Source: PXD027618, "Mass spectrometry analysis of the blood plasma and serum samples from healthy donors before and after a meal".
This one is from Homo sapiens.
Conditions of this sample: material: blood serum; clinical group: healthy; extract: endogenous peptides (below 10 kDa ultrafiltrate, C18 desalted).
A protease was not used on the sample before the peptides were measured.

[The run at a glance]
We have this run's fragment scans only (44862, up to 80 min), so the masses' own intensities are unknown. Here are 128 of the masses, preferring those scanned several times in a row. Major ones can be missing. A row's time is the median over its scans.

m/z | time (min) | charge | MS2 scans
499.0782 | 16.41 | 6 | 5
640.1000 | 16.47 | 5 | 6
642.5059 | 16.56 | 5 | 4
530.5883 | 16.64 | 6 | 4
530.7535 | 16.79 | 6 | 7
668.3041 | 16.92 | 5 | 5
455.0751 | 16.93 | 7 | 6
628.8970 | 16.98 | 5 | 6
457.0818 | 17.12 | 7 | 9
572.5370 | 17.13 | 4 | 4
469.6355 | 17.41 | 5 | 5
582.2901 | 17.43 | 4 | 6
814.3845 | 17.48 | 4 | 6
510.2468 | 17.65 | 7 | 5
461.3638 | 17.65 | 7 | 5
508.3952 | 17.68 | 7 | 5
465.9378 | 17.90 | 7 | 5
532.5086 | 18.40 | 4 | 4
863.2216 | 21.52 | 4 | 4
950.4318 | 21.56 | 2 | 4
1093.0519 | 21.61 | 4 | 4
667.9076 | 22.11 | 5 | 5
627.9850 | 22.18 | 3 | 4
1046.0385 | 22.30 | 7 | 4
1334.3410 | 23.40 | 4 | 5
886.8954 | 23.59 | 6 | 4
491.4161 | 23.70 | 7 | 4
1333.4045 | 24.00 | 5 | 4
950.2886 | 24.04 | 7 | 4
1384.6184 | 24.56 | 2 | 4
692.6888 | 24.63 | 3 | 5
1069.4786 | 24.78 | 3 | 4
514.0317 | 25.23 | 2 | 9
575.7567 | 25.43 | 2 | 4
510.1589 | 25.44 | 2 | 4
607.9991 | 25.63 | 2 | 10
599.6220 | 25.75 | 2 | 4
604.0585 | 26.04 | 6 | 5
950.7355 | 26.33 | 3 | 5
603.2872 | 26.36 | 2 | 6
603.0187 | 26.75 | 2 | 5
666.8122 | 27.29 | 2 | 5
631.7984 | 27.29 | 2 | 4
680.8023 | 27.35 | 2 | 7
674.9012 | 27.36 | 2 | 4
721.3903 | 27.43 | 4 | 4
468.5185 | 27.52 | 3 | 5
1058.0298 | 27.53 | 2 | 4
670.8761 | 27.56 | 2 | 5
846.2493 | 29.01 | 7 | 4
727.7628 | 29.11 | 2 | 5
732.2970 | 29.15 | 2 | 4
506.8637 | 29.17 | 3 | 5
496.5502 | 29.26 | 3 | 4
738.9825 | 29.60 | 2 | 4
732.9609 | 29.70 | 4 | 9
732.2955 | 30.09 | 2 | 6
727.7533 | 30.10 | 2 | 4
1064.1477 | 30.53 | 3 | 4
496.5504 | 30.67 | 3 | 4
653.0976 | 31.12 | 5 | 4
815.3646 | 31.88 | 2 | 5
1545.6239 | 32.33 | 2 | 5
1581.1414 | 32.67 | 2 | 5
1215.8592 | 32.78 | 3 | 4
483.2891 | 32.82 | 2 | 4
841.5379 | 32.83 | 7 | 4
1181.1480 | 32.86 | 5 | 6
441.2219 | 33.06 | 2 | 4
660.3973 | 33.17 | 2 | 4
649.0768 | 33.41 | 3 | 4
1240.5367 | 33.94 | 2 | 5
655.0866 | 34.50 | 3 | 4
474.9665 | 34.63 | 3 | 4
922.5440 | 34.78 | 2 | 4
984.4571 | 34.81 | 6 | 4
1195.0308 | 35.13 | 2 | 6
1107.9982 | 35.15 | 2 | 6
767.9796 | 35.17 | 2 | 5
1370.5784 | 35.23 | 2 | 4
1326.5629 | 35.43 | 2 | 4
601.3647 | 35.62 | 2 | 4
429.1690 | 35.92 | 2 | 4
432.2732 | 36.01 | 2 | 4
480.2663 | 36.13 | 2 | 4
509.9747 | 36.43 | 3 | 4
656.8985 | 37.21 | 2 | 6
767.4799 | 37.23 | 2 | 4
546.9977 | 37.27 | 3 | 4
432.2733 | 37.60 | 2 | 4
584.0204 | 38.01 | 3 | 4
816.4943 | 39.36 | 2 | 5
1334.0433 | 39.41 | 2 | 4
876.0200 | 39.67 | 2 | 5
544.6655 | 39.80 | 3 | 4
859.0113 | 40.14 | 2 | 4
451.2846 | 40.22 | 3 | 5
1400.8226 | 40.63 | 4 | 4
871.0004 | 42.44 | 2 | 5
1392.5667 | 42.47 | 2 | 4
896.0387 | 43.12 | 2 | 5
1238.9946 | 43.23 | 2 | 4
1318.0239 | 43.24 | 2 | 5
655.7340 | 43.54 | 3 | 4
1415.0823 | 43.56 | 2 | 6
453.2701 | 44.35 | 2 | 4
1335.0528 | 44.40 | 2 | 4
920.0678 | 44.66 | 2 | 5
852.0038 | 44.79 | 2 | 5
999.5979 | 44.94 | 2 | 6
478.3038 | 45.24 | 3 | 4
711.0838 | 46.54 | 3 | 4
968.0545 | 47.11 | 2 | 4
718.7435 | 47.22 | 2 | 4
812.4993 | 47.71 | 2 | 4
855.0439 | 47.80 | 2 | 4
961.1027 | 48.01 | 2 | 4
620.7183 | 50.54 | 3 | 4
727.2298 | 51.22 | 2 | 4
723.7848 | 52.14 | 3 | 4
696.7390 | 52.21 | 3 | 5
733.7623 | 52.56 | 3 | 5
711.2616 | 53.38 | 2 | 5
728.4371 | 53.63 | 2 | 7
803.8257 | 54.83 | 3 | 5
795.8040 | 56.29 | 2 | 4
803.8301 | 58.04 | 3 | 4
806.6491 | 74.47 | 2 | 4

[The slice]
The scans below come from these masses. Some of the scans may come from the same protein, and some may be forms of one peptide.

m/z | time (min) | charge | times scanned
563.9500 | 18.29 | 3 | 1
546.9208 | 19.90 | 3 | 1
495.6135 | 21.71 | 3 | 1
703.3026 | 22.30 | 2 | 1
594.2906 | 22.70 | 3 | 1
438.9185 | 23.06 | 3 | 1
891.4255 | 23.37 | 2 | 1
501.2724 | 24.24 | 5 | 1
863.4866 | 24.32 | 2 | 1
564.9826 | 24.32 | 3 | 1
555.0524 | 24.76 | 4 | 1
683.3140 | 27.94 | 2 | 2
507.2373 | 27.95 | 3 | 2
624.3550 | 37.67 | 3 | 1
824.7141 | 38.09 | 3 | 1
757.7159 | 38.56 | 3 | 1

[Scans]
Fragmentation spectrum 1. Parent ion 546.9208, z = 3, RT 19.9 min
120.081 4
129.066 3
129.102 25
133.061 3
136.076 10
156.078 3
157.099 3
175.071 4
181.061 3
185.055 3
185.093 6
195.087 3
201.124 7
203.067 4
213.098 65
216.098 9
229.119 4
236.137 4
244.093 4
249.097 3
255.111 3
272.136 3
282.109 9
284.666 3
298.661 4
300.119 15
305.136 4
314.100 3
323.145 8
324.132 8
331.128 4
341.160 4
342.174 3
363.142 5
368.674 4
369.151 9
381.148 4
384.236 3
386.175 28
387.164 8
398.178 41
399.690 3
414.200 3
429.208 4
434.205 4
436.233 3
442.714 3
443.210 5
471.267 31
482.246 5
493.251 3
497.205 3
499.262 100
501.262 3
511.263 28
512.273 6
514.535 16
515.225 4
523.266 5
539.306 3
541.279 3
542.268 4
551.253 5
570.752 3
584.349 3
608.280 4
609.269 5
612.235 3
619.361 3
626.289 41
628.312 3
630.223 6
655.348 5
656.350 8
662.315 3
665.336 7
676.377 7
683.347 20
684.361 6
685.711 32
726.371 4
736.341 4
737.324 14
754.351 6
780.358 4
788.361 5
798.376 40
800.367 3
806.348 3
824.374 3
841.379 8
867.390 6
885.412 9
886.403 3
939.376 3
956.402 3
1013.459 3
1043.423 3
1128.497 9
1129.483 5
Shortlist:
1. DRNLPSDSQDLGQHG 0.99
Protein: Serglycin (SRGN, P10124)
Peak labels:
157.099	internal PS-CO
175.071	internal SD-CO
185.055	internal SD-H2O
185.093	internal PS
195.087	y2-H2O
201.124	internal DL-CO
203.067	internal SD
213.098	y2
216.098	internal SQ
229.119	internal DL
244.093	internal QD
255.111	b2-NH3
272.136	b2
282.109	internal PSD-H2O
298.661	b5^2
300.119	internal PSD
305.136	y6-NH3^2
323.145	y3-H2O
324.132	y3-NH3
341.160	y3
342.174	b6^2
368.674	y7-H2O^2
369.151	b3-NH3
381.148	y4-NH3
384.236	internal RNL
386.175	b3
398.178	y4
399.690	b7^2
414.200	internal QDLG
434.205	b8-H2O^2
436.233	internal LGQH
443.210	b8^2
471.267	a4
499.262	b4
511.263	y5
570.752	y11^2
608.280	y6-H2O
609.269	y6-NH3
626.289	y6
655.348	a6
665.336	b6-H2O
683.347	b6
736.341	y7-H2O
737.324	y7-NH3
754.351	y7
780.358	b7-H2O
798.376	b7
841.379	y8
867.390	b8-H2O
885.412	b8
939.376	y9-NH3
956.402	y9
1013.459	b9
1043.423	y10
1128.497	b10

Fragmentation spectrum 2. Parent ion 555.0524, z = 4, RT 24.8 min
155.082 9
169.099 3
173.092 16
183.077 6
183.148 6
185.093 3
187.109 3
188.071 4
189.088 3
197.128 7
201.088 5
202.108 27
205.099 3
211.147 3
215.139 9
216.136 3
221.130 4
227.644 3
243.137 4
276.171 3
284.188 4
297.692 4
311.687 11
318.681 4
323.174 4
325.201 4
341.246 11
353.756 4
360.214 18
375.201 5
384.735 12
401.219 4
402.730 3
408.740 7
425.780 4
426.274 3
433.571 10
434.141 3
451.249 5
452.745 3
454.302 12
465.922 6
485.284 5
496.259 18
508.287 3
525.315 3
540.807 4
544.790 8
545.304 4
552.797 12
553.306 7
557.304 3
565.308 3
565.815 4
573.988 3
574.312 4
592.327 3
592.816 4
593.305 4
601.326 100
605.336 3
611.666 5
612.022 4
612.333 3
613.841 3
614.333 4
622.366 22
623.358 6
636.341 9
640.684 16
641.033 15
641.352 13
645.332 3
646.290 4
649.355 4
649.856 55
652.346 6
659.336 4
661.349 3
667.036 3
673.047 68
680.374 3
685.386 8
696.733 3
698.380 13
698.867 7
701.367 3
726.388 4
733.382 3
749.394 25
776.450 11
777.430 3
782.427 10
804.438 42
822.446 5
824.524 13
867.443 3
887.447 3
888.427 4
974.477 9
Shortlist:
1. EAPSLRPAPPPISGGGYRARPA 0.99
Protein: Fibrinogen beta chain (FGB, P02675)
Peak labels:
169.099	y2-H2O
173.092	a2
183.077	b2-H2O
183.148	internal PI-CO
185.093	internal PS
187.109	y2
201.088	b2
211.147	internal PI
318.681	b6-H2O^2
325.201	y3-H2O
401.219	y12^3
433.571	y13^3
451.249	b9-H2O^2
452.745	y9^2
465.922	y14^3
496.259	y10^2
552.797	y11^2
557.304	b11^2
573.988	y17^3
592.327	y12-H2O^2
592.816	y12-NH3^2
601.326	y12^2
605.336	b12-NH3^2
613.841	b12^2
622.366	internal PSLRPA
636.341	b6-H2O
640.684	y19^3
649.856	y13^2
673.047	y20^3
696.733	y21^3
698.380	y14^2
782.427	y16^2
804.438	b8-H2O
822.446	b8
887.447	y9-NH3
974.477	y10-NH3
Likely also present: EILESEEKGDPNKPSGFRSV, charge 4, m/z 555.28; its peaks: y4 508.287, y5 565.308, y6 652.346, y7 749.394

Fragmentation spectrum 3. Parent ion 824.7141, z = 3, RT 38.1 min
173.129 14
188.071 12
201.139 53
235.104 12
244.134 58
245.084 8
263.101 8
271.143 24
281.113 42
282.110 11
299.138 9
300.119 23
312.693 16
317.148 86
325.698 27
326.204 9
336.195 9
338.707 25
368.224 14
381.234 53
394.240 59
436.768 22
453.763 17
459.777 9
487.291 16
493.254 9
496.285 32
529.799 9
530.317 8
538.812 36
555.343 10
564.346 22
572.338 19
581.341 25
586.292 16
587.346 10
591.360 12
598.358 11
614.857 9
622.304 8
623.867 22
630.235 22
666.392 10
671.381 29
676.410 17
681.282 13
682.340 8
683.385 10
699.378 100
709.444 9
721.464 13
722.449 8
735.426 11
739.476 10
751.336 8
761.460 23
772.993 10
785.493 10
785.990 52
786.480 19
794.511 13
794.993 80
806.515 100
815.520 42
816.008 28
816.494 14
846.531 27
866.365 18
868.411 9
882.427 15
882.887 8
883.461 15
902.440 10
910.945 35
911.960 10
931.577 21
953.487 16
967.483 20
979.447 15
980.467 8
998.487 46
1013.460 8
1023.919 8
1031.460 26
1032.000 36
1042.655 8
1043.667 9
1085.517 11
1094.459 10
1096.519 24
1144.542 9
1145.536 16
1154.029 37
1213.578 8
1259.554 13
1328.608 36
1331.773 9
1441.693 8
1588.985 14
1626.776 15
Shortlist:
1. SLDRNLPSDSQDLGQHGLEEDF 0.99
Protein: Serglycin (SRGN, P10124)
Peak labels:
173.129	a2
263.101	y2-H2O
281.113	y2
282.110	internal PSD-H2O
300.119	internal PSD
586.292	b5
630.235	internal PSDSQD
671.381	a6
682.340	b6-NH3
699.378	b6
882.427	b16^2
883.461	b8
910.945	b17^2
967.483	b18^2
980.467	b9-H2O
998.487	b9
1031.460	y9
1032.000	b19^2
1085.517	b10
1096.519	b20^2
1144.542	y10
1145.536	b21-NH3^2
1154.029	b21^2
1213.578	b11
1259.554	y11
1328.608	b12
1441.693	b13
1626.776	b15

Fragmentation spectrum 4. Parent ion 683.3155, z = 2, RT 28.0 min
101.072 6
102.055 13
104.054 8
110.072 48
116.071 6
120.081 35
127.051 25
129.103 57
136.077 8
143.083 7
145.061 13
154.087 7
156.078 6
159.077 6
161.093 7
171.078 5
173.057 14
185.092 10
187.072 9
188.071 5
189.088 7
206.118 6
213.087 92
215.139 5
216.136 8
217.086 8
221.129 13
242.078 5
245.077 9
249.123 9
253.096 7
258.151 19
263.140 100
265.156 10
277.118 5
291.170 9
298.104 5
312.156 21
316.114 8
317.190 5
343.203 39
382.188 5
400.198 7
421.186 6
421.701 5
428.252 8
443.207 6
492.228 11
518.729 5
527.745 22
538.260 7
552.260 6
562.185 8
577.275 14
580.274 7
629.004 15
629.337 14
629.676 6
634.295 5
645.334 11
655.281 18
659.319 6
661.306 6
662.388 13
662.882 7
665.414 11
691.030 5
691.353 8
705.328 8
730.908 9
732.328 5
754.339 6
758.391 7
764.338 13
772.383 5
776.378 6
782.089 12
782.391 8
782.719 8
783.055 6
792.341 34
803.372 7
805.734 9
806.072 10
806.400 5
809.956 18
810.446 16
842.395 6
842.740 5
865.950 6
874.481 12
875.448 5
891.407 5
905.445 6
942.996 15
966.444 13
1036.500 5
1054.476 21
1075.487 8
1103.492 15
Shortlist:
1. PDVPDHAAYHPF 0.99
Protein: Inter-alpha-trypsin inhibitor heavy chain H4 (ITIH4, Q14624)
Peak labels:
110.072	imm(H)
120.081	imm(F)
136.077	imm(Y)
185.092	a2
213.087	b2
263.140	y2
312.156	b3
382.188	y3-H2O
400.198	y3
421.186	internal PDHA
421.701	y7^2
443.207	internal HAAY
527.745	y9^2
577.275	y10^2
634.295	y5
655.281	internal PDHAAY
732.328	b7
803.372	b8
842.395	y7
1054.476	y9
1103.492	b10

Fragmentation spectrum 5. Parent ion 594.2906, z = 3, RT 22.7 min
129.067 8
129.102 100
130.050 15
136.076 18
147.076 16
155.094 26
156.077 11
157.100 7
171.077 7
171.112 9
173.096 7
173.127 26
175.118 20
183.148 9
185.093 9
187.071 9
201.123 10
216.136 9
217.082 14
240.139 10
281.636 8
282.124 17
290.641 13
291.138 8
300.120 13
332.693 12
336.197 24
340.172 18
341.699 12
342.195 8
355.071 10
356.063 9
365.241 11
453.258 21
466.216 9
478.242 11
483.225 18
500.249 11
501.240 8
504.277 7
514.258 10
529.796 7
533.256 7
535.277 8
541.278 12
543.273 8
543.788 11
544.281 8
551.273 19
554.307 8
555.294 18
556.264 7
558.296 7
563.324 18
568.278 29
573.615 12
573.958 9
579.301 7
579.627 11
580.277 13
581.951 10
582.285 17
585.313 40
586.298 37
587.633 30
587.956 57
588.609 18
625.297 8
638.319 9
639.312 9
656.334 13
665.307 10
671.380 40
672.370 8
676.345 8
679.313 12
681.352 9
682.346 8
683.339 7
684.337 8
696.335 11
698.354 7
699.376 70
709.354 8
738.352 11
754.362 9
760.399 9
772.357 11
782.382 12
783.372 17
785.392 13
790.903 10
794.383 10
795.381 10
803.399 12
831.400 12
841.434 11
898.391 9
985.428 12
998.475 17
Against scan 3, this peptide measures about 691.27 Da lighter. Recurring here: that scan's b5, b6 and b9. Moved by the same mass: scan 3's y11 to 568.278 (y5 here).
Shortlist:
1. SLDRNLPSDSQDLGQH-[Amidated] 0.99
Protein: Serglycin (SRGN, P10124)
Peak labels:
155.094	y1
173.127	a2
201.123	b2
300.120	internal PSD
340.172	y3
453.258	y4
543.273	b10^2
558.296	a5
568.278	y5
586.298	b5
588.609	parent-NH3^3
671.380	a6
679.313	y6-NH3
682.346	b6-NH3
696.335	y6
699.376	b6
783.372	y7
898.391	y8
985.428	y9
998.475	b9

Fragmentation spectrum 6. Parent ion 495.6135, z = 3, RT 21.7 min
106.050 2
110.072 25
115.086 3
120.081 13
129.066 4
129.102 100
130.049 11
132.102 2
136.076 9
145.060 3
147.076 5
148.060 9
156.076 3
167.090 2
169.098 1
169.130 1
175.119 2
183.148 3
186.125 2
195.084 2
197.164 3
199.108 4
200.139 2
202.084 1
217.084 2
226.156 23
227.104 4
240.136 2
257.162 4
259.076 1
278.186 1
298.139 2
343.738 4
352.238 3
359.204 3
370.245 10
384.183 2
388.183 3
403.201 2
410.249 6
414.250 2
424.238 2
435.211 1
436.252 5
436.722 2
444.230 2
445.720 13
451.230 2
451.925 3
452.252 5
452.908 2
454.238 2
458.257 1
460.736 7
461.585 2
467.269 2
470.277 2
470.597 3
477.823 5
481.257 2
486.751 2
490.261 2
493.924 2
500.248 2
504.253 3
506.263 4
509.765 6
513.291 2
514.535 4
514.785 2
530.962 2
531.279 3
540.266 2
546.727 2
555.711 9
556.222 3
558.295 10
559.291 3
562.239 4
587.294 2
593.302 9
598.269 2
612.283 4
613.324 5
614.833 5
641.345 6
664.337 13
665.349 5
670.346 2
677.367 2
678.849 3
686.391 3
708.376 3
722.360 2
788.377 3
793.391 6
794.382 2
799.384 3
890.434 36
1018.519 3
Shortlist:
1. GAKIPKPEASFSPR 0.99
Protein: Inter-alpha-trypsin inhibitor heavy chain H4 (ITIH4, Q14624)
Peak labels:
120.081	b3-H2O^2
129.066	b2
175.119	y1
240.136	b3-NH3
257.162	b3
298.139	internal PEA
352.238	b4-H2O
359.204	y3
370.245	b4
388.183	y7-H2O^2
436.722	y8-H2O^2
445.720	y8^2
452.252	internal PKPE
506.263	y4
509.765	y9^2
558.295	y10^2
593.302	y5
614.833	y11^2
664.337	y6
793.391	y7
890.434	y8
1018.519	y9

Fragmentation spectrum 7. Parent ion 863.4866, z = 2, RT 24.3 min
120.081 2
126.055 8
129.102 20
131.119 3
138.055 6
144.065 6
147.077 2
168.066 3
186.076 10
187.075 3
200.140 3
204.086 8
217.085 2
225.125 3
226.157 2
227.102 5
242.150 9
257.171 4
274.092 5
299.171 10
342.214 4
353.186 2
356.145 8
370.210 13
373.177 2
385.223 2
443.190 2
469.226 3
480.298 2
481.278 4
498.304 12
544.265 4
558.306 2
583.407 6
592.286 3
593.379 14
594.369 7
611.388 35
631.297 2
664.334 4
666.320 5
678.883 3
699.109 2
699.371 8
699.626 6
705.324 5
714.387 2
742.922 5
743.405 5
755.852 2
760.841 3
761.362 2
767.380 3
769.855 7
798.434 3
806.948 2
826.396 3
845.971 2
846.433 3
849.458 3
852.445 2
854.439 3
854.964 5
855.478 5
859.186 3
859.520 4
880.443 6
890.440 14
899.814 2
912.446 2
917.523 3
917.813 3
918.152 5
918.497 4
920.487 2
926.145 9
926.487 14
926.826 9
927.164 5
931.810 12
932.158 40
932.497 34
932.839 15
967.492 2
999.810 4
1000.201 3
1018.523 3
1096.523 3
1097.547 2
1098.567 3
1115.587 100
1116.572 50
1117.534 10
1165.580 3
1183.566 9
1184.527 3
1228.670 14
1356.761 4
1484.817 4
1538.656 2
Compared with scan 6, the neutral mass is about 241.14 Da heavier. The peaks in common include that scan's y6, y8, y9 and y10^2. Shifted by that mass: that scan's b2 to 370.210 (b4 here), b3 to 498.304 (b5 here), b4 to 611.388 (b6 here).
Shortlist:
1. LQGAKIPKPEASFSPR 0.99
Protein: Inter-alpha-trypsin inhibitor heavy chain H4 (ITIH4, Q14624)
Peak labels:
120.081	imm(F)
225.125	b2-NH3
242.150	b2
299.171	b3
342.214	a4
353.186	b4-NH3
370.210	b4
480.298	b5-H2O
481.278	b5-NH3
498.304	b5
558.306	y10^2
593.379	b6-H2O
594.369	b6-NH3
611.388	b6
664.334	y6
678.883	y12^2
742.922	y14^2
798.434	y15-NH3^2
806.948	y15^2
854.964	parent-NH3^2
890.440	y8
1018.523	y9
1098.567	y10-NH3
1115.587	y10
1228.670	y11
1356.761	y12
1484.817	y14

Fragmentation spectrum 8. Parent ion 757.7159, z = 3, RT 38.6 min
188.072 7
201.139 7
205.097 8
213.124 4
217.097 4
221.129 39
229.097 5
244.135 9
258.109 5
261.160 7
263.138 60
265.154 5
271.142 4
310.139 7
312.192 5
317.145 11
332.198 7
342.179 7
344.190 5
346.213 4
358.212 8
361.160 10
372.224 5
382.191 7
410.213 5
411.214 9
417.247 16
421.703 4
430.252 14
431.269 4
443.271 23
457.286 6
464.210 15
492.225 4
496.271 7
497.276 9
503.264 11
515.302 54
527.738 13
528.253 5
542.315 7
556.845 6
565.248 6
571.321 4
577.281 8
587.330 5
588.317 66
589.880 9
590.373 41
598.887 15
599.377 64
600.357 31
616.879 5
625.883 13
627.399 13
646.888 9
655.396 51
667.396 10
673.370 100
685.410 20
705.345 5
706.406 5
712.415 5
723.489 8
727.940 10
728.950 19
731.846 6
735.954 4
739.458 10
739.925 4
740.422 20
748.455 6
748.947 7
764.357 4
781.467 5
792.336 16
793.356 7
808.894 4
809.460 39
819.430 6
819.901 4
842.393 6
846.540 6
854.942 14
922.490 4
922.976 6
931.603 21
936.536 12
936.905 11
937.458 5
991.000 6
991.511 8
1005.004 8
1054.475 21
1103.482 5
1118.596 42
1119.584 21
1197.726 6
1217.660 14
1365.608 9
Against scan 4, the neutral mass is about 905.51 Da heavier. The peaks in common include that scan's y2, y7, y7^2, y9, y9^2 and y10^2. Moved by the same mass: scan 4's b2 to 1118.596 (b11 here), b3 to 1217.660 (b12 here).
Shortlist:
1. SRQLGLPGPPDVPDHAAYHPF 0.99
Protein: Inter-alpha-trypsin inhibitor heavy chain H4 (ITIH4, Q14624)
Peak labels:
263.138	y2
310.139	internal PPD
421.703	y7^2
527.738	y9^2
542.315	b5
577.281	y10^2
655.396	b6
705.345	y6
731.846	y13^2
781.467	a8
808.894	y15^2
809.460	b8
819.430	b16^2
842.393	y7
854.942	b17^2
1005.004	b19^2
1054.475	y9
1118.596	b11
1217.660	b12
1365.608	y12

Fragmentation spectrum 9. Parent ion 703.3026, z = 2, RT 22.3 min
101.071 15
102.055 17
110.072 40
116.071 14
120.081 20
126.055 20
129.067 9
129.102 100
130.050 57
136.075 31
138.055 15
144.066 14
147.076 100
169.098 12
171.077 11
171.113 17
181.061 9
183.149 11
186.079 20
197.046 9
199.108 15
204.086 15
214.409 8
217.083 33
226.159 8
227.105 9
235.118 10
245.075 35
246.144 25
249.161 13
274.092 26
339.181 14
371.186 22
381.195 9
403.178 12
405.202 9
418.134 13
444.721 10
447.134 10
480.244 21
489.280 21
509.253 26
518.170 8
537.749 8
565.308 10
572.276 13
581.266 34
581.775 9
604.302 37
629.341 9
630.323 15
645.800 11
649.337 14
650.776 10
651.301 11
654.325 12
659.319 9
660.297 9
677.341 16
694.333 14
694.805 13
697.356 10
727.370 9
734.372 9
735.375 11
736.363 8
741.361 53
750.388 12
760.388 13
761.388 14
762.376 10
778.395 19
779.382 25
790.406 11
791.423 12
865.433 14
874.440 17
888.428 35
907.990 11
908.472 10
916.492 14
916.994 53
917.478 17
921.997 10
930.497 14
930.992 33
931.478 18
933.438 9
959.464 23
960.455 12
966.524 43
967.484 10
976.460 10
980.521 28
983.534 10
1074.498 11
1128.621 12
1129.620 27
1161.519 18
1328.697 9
Shortlist:
1. DESDAFHDNLRS 0.99
Protein: Serglycin (SRGN, P10124)
Peak labels:
102.055	imm(E)
110.072	imm(H)
120.081	imm(F)
217.083	a2
245.075	b2
371.186	y6^2
444.721	y7^2
447.134	b4
480.244	y8^2
489.280	y4
518.170	b5
537.749	y9^2
581.266	y10^2
604.302	y5
645.800	y11^2
650.776	b11^2
741.361	y6
888.428	y7
959.464	y8
1074.498	y9
1161.519	y10
Likely also present: RHSQPATPTPLQSRTSIVQ, charge 3, m/z 702.05; its peaks: y1 147.076, y2 246.144, b3 381.195, b4 509.253, b6 677.341, b7 778.395

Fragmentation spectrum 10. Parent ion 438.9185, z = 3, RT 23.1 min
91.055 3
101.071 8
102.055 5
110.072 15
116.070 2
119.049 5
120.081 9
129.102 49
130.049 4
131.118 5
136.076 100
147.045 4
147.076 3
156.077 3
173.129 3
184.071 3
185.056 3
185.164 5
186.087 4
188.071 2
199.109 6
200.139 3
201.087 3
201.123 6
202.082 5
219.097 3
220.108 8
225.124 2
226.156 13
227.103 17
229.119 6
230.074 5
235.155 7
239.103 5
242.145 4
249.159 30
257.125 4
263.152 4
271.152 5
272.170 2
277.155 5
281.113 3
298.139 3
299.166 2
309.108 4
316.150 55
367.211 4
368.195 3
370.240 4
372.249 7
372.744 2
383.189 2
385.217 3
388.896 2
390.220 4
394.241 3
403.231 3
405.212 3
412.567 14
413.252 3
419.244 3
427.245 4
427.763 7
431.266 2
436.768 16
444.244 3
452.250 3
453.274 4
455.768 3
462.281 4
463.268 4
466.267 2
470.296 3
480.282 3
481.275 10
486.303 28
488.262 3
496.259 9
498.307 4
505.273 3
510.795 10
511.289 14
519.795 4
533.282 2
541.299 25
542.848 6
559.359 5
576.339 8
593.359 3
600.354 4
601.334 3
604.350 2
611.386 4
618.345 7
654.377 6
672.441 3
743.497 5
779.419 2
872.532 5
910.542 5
Shortlist:
1. YLQGAKIPKPEA 0.99
Protein: Inter-alpha-trypsin inhibitor heavy chain H4 (ITIH4, Q14624)
Peak labels:
101.071	imm(Q)
102.055	imm(E)
136.076	imm(Y)
201.087	y2-H2O
219.097	y2
249.159	a2
257.125	internal QGA
271.152	y5^2
277.155	b2
298.139	y3-H2O
316.150	y3
385.217	internal QGAK
405.212	b3
427.245	b8-H2O^2
444.244	y4
452.250	internal PKPE
455.768	y9^2
505.273	a5
510.795	y10-H2O^2
511.289	y10-NH3^2
519.795	y10^2
533.282	b5
541.299	y5
576.339	y11^2
604.350	b11-H2O^2
654.377	y6
910.542	y9

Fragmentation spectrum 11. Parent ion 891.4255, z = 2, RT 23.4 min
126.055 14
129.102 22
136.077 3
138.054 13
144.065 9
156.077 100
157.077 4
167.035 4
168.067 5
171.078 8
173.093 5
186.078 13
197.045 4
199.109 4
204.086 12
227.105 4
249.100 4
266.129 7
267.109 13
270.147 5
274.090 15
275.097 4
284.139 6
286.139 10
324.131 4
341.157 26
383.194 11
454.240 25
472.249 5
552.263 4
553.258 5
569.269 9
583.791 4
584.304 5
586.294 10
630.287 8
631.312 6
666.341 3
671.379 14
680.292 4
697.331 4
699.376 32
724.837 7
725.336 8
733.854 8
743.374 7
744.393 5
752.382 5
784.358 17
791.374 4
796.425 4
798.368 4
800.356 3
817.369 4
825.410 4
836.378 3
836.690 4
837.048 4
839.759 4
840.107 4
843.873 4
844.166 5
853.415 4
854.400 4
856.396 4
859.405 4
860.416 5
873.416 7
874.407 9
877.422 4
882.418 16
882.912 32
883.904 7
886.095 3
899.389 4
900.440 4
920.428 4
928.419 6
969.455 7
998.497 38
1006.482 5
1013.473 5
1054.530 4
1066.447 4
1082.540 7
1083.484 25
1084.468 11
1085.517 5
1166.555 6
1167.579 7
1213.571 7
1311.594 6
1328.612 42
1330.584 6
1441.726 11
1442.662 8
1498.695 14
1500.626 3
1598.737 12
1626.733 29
Against scan 5, the neutral mass is about 0.99 Da heavier. The peaks in common include that scan's b5, b6 and b9. Moved by the same mass: that scan's y1 to 156.077, y3 to 341.157, y4 to 454.240, y5 to 569.269, y6 to 697.331.
Shortlist:
1. SLDRNLPSDSQDLGQH 0.99
Protein: Serglycin (SRGN, P10124)
Peak labels:
156.077	y1
267.109	y2-NH3
284.139	y2
286.139	internal DLG
324.131	y3-NH3
341.157	y3
454.240	y4
472.249	b4
569.269	y5
586.294	b5
671.379	a6
680.292	y6-NH3
697.331	y6
699.376	b6
724.837	y13-H2O^2
725.336	y13-NH3^2
733.854	y13^2
784.358	y7
791.374	y14^2
796.425	b7
882.418	parent-H2O^2
882.912	parent-NH3^2
899.389	y8
998.497	b9
1066.447	y10-NH3
1083.484	y10
1085.517	b10
1213.571	b11
1311.594	b12-NH3
1328.612	b12
1498.695	b14

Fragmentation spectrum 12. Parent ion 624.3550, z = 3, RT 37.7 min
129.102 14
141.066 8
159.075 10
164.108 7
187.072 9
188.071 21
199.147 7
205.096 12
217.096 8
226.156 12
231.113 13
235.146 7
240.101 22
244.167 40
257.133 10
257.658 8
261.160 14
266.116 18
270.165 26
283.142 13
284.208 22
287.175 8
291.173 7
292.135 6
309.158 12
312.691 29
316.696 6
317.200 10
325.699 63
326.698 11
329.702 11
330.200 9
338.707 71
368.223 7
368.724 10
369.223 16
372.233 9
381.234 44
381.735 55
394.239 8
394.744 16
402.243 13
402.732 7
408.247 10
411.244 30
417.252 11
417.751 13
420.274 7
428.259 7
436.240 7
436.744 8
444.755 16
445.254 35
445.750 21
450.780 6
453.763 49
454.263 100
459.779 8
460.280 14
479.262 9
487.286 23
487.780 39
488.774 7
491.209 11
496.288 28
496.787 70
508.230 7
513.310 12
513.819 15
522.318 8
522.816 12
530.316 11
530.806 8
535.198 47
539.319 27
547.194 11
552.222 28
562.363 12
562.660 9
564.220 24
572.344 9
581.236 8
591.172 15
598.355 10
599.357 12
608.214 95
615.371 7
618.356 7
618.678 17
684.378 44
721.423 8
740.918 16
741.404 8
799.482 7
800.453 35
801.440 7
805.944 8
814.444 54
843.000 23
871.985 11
Shortlist:
1. GESNKIPRLRTDLFPK 0.90
Protein: Serglycin (SRGN, P10124)
Peak labels:
129.102	y1-H2O
159.075	a2
187.072	b2
226.156	y2-H2O
244.167	y2
618.356	parent-H2O^3
618.678	parent-NH3^3
684.378	b12^2
740.918	b13^2
799.482	y13^2
805.944	b14-NH3^2
814.444	b14^2
843.000	y14^2

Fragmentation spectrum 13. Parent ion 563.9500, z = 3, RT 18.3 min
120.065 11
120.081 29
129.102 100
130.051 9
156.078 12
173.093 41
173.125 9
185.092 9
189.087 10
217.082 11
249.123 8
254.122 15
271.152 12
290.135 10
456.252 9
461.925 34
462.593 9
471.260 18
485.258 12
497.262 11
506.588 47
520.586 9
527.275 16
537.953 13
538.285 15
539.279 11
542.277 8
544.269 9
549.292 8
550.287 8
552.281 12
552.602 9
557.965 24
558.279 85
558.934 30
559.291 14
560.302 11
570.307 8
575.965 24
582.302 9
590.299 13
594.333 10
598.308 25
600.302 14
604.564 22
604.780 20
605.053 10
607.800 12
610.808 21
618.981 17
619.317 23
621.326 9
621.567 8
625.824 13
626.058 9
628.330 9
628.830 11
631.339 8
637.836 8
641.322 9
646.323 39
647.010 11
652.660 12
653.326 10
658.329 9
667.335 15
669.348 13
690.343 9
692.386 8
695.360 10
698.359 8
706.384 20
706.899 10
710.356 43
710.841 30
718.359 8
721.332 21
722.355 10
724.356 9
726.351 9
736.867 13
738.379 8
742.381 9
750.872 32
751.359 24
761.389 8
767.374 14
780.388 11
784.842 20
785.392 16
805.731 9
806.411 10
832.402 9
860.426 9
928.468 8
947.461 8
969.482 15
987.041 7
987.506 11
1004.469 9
Shortlist:
1. NRQAGAAGSRMNFRPG 0.99
Protein: Inter-alpha-trypsin inhibitor heavy chain H4 (ITIH4, Q14624)
Peak labels:
120.081	imm(F)
173.093	y2
254.122	b2-NH3
271.152	b2
485.258	b10^2
527.275	b5
558.279	parent-NH3^3
582.302	y11^2
590.299	y5
598.308	b6
607.800	b12^2
610.808	y12^2
646.323	y13^2
669.348	b7
710.356	y14^2
721.332	y6
726.351	b8
750.872	b14-NH3^2
860.426	y7-NH3
947.461	y8-NH3
969.482	b10
1004.469	y9-NH3

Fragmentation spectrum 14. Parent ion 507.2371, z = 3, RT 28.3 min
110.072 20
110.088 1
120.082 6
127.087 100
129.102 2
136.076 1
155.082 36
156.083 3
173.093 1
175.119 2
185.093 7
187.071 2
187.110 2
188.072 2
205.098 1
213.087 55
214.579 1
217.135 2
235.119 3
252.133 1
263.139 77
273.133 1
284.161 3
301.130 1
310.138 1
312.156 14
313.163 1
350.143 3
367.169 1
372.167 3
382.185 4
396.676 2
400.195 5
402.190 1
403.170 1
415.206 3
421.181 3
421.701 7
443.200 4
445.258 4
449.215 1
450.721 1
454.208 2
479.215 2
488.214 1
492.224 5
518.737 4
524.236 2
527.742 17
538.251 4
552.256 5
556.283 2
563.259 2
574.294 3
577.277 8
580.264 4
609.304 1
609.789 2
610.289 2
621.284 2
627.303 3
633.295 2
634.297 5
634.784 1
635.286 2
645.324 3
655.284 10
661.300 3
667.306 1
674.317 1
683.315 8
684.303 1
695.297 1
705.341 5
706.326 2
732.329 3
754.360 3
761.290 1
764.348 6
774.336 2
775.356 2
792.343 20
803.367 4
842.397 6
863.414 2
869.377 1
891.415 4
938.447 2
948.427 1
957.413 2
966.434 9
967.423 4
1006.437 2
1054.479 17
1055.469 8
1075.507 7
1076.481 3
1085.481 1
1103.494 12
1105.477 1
Against scan 4, this peptide measures about 154.07 Da heavier. Shared peaks include scan 4's y2, y3, y5, y7, y7^2, y9, y9^2 and y10^2.
Shortlist:
1. GPPDVPDHAAYHPF 0.99
Protein: Inter-alpha-trypsin inhibitor heavy chain H4 (ITIH4, Q14624)
Peak labels:
110.072	imm(H)
120.082	imm(F)
127.087	a2
136.076	imm(Y)
155.082	b2
156.083	b2 13C
185.093	internal PD-CO
213.087	internal PD
235.119	internal HP
252.133	b3
263.139	y2
273.133	internal YH-CO
301.130	internal YH
310.138	internal PPD
312.156	internal PDV
350.143	internal PDH
372.167	internal AYH
382.185	y3-H2O
400.195	y3
421.181	internal PDHA
421.701	y7^2
449.215	internal VPDH
479.215	y8^2
492.224	internal PDHAA
518.737	y9-H2O^2
524.236	internal PDVPD
527.742	y9^2
563.259	y4
577.277	y10^2
621.284	internal PPDVPD
634.297	y5
634.784	y11^2
635.286	y11^2 13C
655.284	internal PDHAAY
674.317	y12-H2O^2
683.315	y12^2
705.341	y6
842.397	y7
957.413	y8
1054.479	y9

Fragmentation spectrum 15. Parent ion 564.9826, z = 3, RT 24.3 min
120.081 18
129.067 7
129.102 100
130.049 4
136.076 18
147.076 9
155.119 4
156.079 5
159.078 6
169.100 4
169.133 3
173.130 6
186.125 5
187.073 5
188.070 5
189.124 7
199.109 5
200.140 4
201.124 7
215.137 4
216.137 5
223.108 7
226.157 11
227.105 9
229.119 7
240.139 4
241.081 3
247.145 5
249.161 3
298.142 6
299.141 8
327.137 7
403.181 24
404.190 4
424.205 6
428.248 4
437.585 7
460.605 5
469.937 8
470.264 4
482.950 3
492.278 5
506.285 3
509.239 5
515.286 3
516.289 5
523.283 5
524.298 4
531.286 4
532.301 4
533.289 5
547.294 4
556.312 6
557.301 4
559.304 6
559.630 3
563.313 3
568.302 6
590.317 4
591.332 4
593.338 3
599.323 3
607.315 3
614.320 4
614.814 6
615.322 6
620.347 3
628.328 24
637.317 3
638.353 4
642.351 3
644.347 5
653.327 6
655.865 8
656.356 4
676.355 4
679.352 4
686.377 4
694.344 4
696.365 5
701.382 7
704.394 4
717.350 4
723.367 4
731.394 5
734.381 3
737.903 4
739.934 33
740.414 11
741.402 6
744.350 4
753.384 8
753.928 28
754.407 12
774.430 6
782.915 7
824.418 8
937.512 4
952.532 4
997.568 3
Shortlist:
1. KYYLQGAKIPKPEAS 0.99
Protein: Inter-alpha-trypsin inhibitor heavy chain H4 (ITIH4, Q14624)
Peak labels:
136.076	imm(Y)
159.078	y2-H2O
403.181	y4
523.283	internal PKPEA
524.298	b9-H2O^2
531.286	y5
559.304	parent-NH3^3
563.313	y11^2
568.302	b4
628.328	y6
679.352	b5-NH3
696.365	b5
701.382	y13^2
741.402	y7
753.384	b6
782.915	y14^2
824.418	b7
952.532	b8
997.568	y10

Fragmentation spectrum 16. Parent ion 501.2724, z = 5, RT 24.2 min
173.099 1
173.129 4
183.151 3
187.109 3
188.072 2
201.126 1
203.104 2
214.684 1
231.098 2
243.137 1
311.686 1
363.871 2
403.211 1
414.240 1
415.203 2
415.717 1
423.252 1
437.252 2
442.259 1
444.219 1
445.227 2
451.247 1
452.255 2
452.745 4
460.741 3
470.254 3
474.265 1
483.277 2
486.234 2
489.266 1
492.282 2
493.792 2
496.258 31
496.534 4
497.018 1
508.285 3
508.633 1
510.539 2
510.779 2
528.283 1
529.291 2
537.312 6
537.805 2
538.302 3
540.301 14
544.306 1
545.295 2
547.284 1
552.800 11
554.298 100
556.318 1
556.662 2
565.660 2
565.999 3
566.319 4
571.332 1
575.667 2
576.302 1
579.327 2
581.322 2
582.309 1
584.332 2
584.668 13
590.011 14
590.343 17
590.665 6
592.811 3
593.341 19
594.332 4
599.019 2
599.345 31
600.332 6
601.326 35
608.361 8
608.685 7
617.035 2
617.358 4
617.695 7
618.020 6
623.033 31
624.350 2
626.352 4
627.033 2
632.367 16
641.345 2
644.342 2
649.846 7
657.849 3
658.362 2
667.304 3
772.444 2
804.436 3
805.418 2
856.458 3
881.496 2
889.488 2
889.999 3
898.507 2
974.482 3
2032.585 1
Relative to scan 2, this peptide measures about 285.15 Da heavier. The peaks in common include that scan's y2, y9^2, y10^2, y11^2, y12^2 and y13^2. Moved by the same mass: that scan's b2 to 486.234 (b4 here).
Shortlist:
1. REEAPSLRPAPPPISGGGYRARPA 0.90
Protein: Fibrinogen beta chain (FGB, P02675)
Peak labels:
187.109	y2
414.240	y4
415.717	y8-NH3^2
444.219	y9-NH3^2
452.745	y9^2
470.254	b8^2
486.234	b4
492.282	internal PPPIS
496.258	y10^2
545.295	b10-H2O^2
552.800	y11^2
554.298	b10^2
592.811	y12-NH3^2
601.326	y12^2
641.345	y13-NH3^2
649.846	y13^2
974.482	y10-NH3

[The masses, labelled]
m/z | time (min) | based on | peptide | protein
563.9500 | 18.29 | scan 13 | NRQAGAAGSRMNFRPG | ITIH4
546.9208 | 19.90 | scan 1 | DRNLPSDSQDLGQHG | SRGN
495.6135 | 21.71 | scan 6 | GAKIPKPEASFSPR | ITIH4
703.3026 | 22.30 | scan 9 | DESDAFHDNLRS | SRGN
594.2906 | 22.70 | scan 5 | SLDRNLPSDSQDLGQH-[Amidated] | SRGN
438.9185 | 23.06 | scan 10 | YLQGAKIPKPEA | ITIH4
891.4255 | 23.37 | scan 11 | SLDRNLPSDSQDLGQH | SRGN
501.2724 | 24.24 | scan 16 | REEAPSLRPAPPPISGGGYRARPA | FGB
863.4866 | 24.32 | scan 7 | LQGAKIPKPEASFSPR | ITIH4
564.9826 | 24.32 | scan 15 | KYYLQGAKIPKPEAS | ITIH4
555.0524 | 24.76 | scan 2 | EAPSLRPAPPPISGGGYRARPA | FGB
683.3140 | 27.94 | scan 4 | PDVPDHAAYHPF | ITIH4
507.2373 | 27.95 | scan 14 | GPPDVPDHAAYHPF | ITIH4
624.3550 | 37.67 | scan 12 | GESNKIPRLRTDLFPK | SRGN
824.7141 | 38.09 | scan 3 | SLDRNLPSDSQDLGQHGLEEDF | SRGN
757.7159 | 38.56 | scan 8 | SRQLGLPGPPDVPDHAAYHPF | ITIH4

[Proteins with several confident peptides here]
- Scans 1, 3, 5, 9, 11 and 12: 5 peptides of Serglycin (SRGN, P10124). These scans cover residues 62-77 and 124-156 of its 158 residues.
- Scans 2 and 16: 2 peptides of Fibrinogen beta chain (FGB, P02675). These scans cover residues 53-76 of its 491 residues.
- Scans 4, 6, 7, 8, 10, 13, 14 and 15: 8 peptides of Inter-alpha-trypsin inhibitor heavy chain H4 (ITIH4, Q14624). These scans cover residues 626-644, 648-663 and 667-687 of its 930 residues.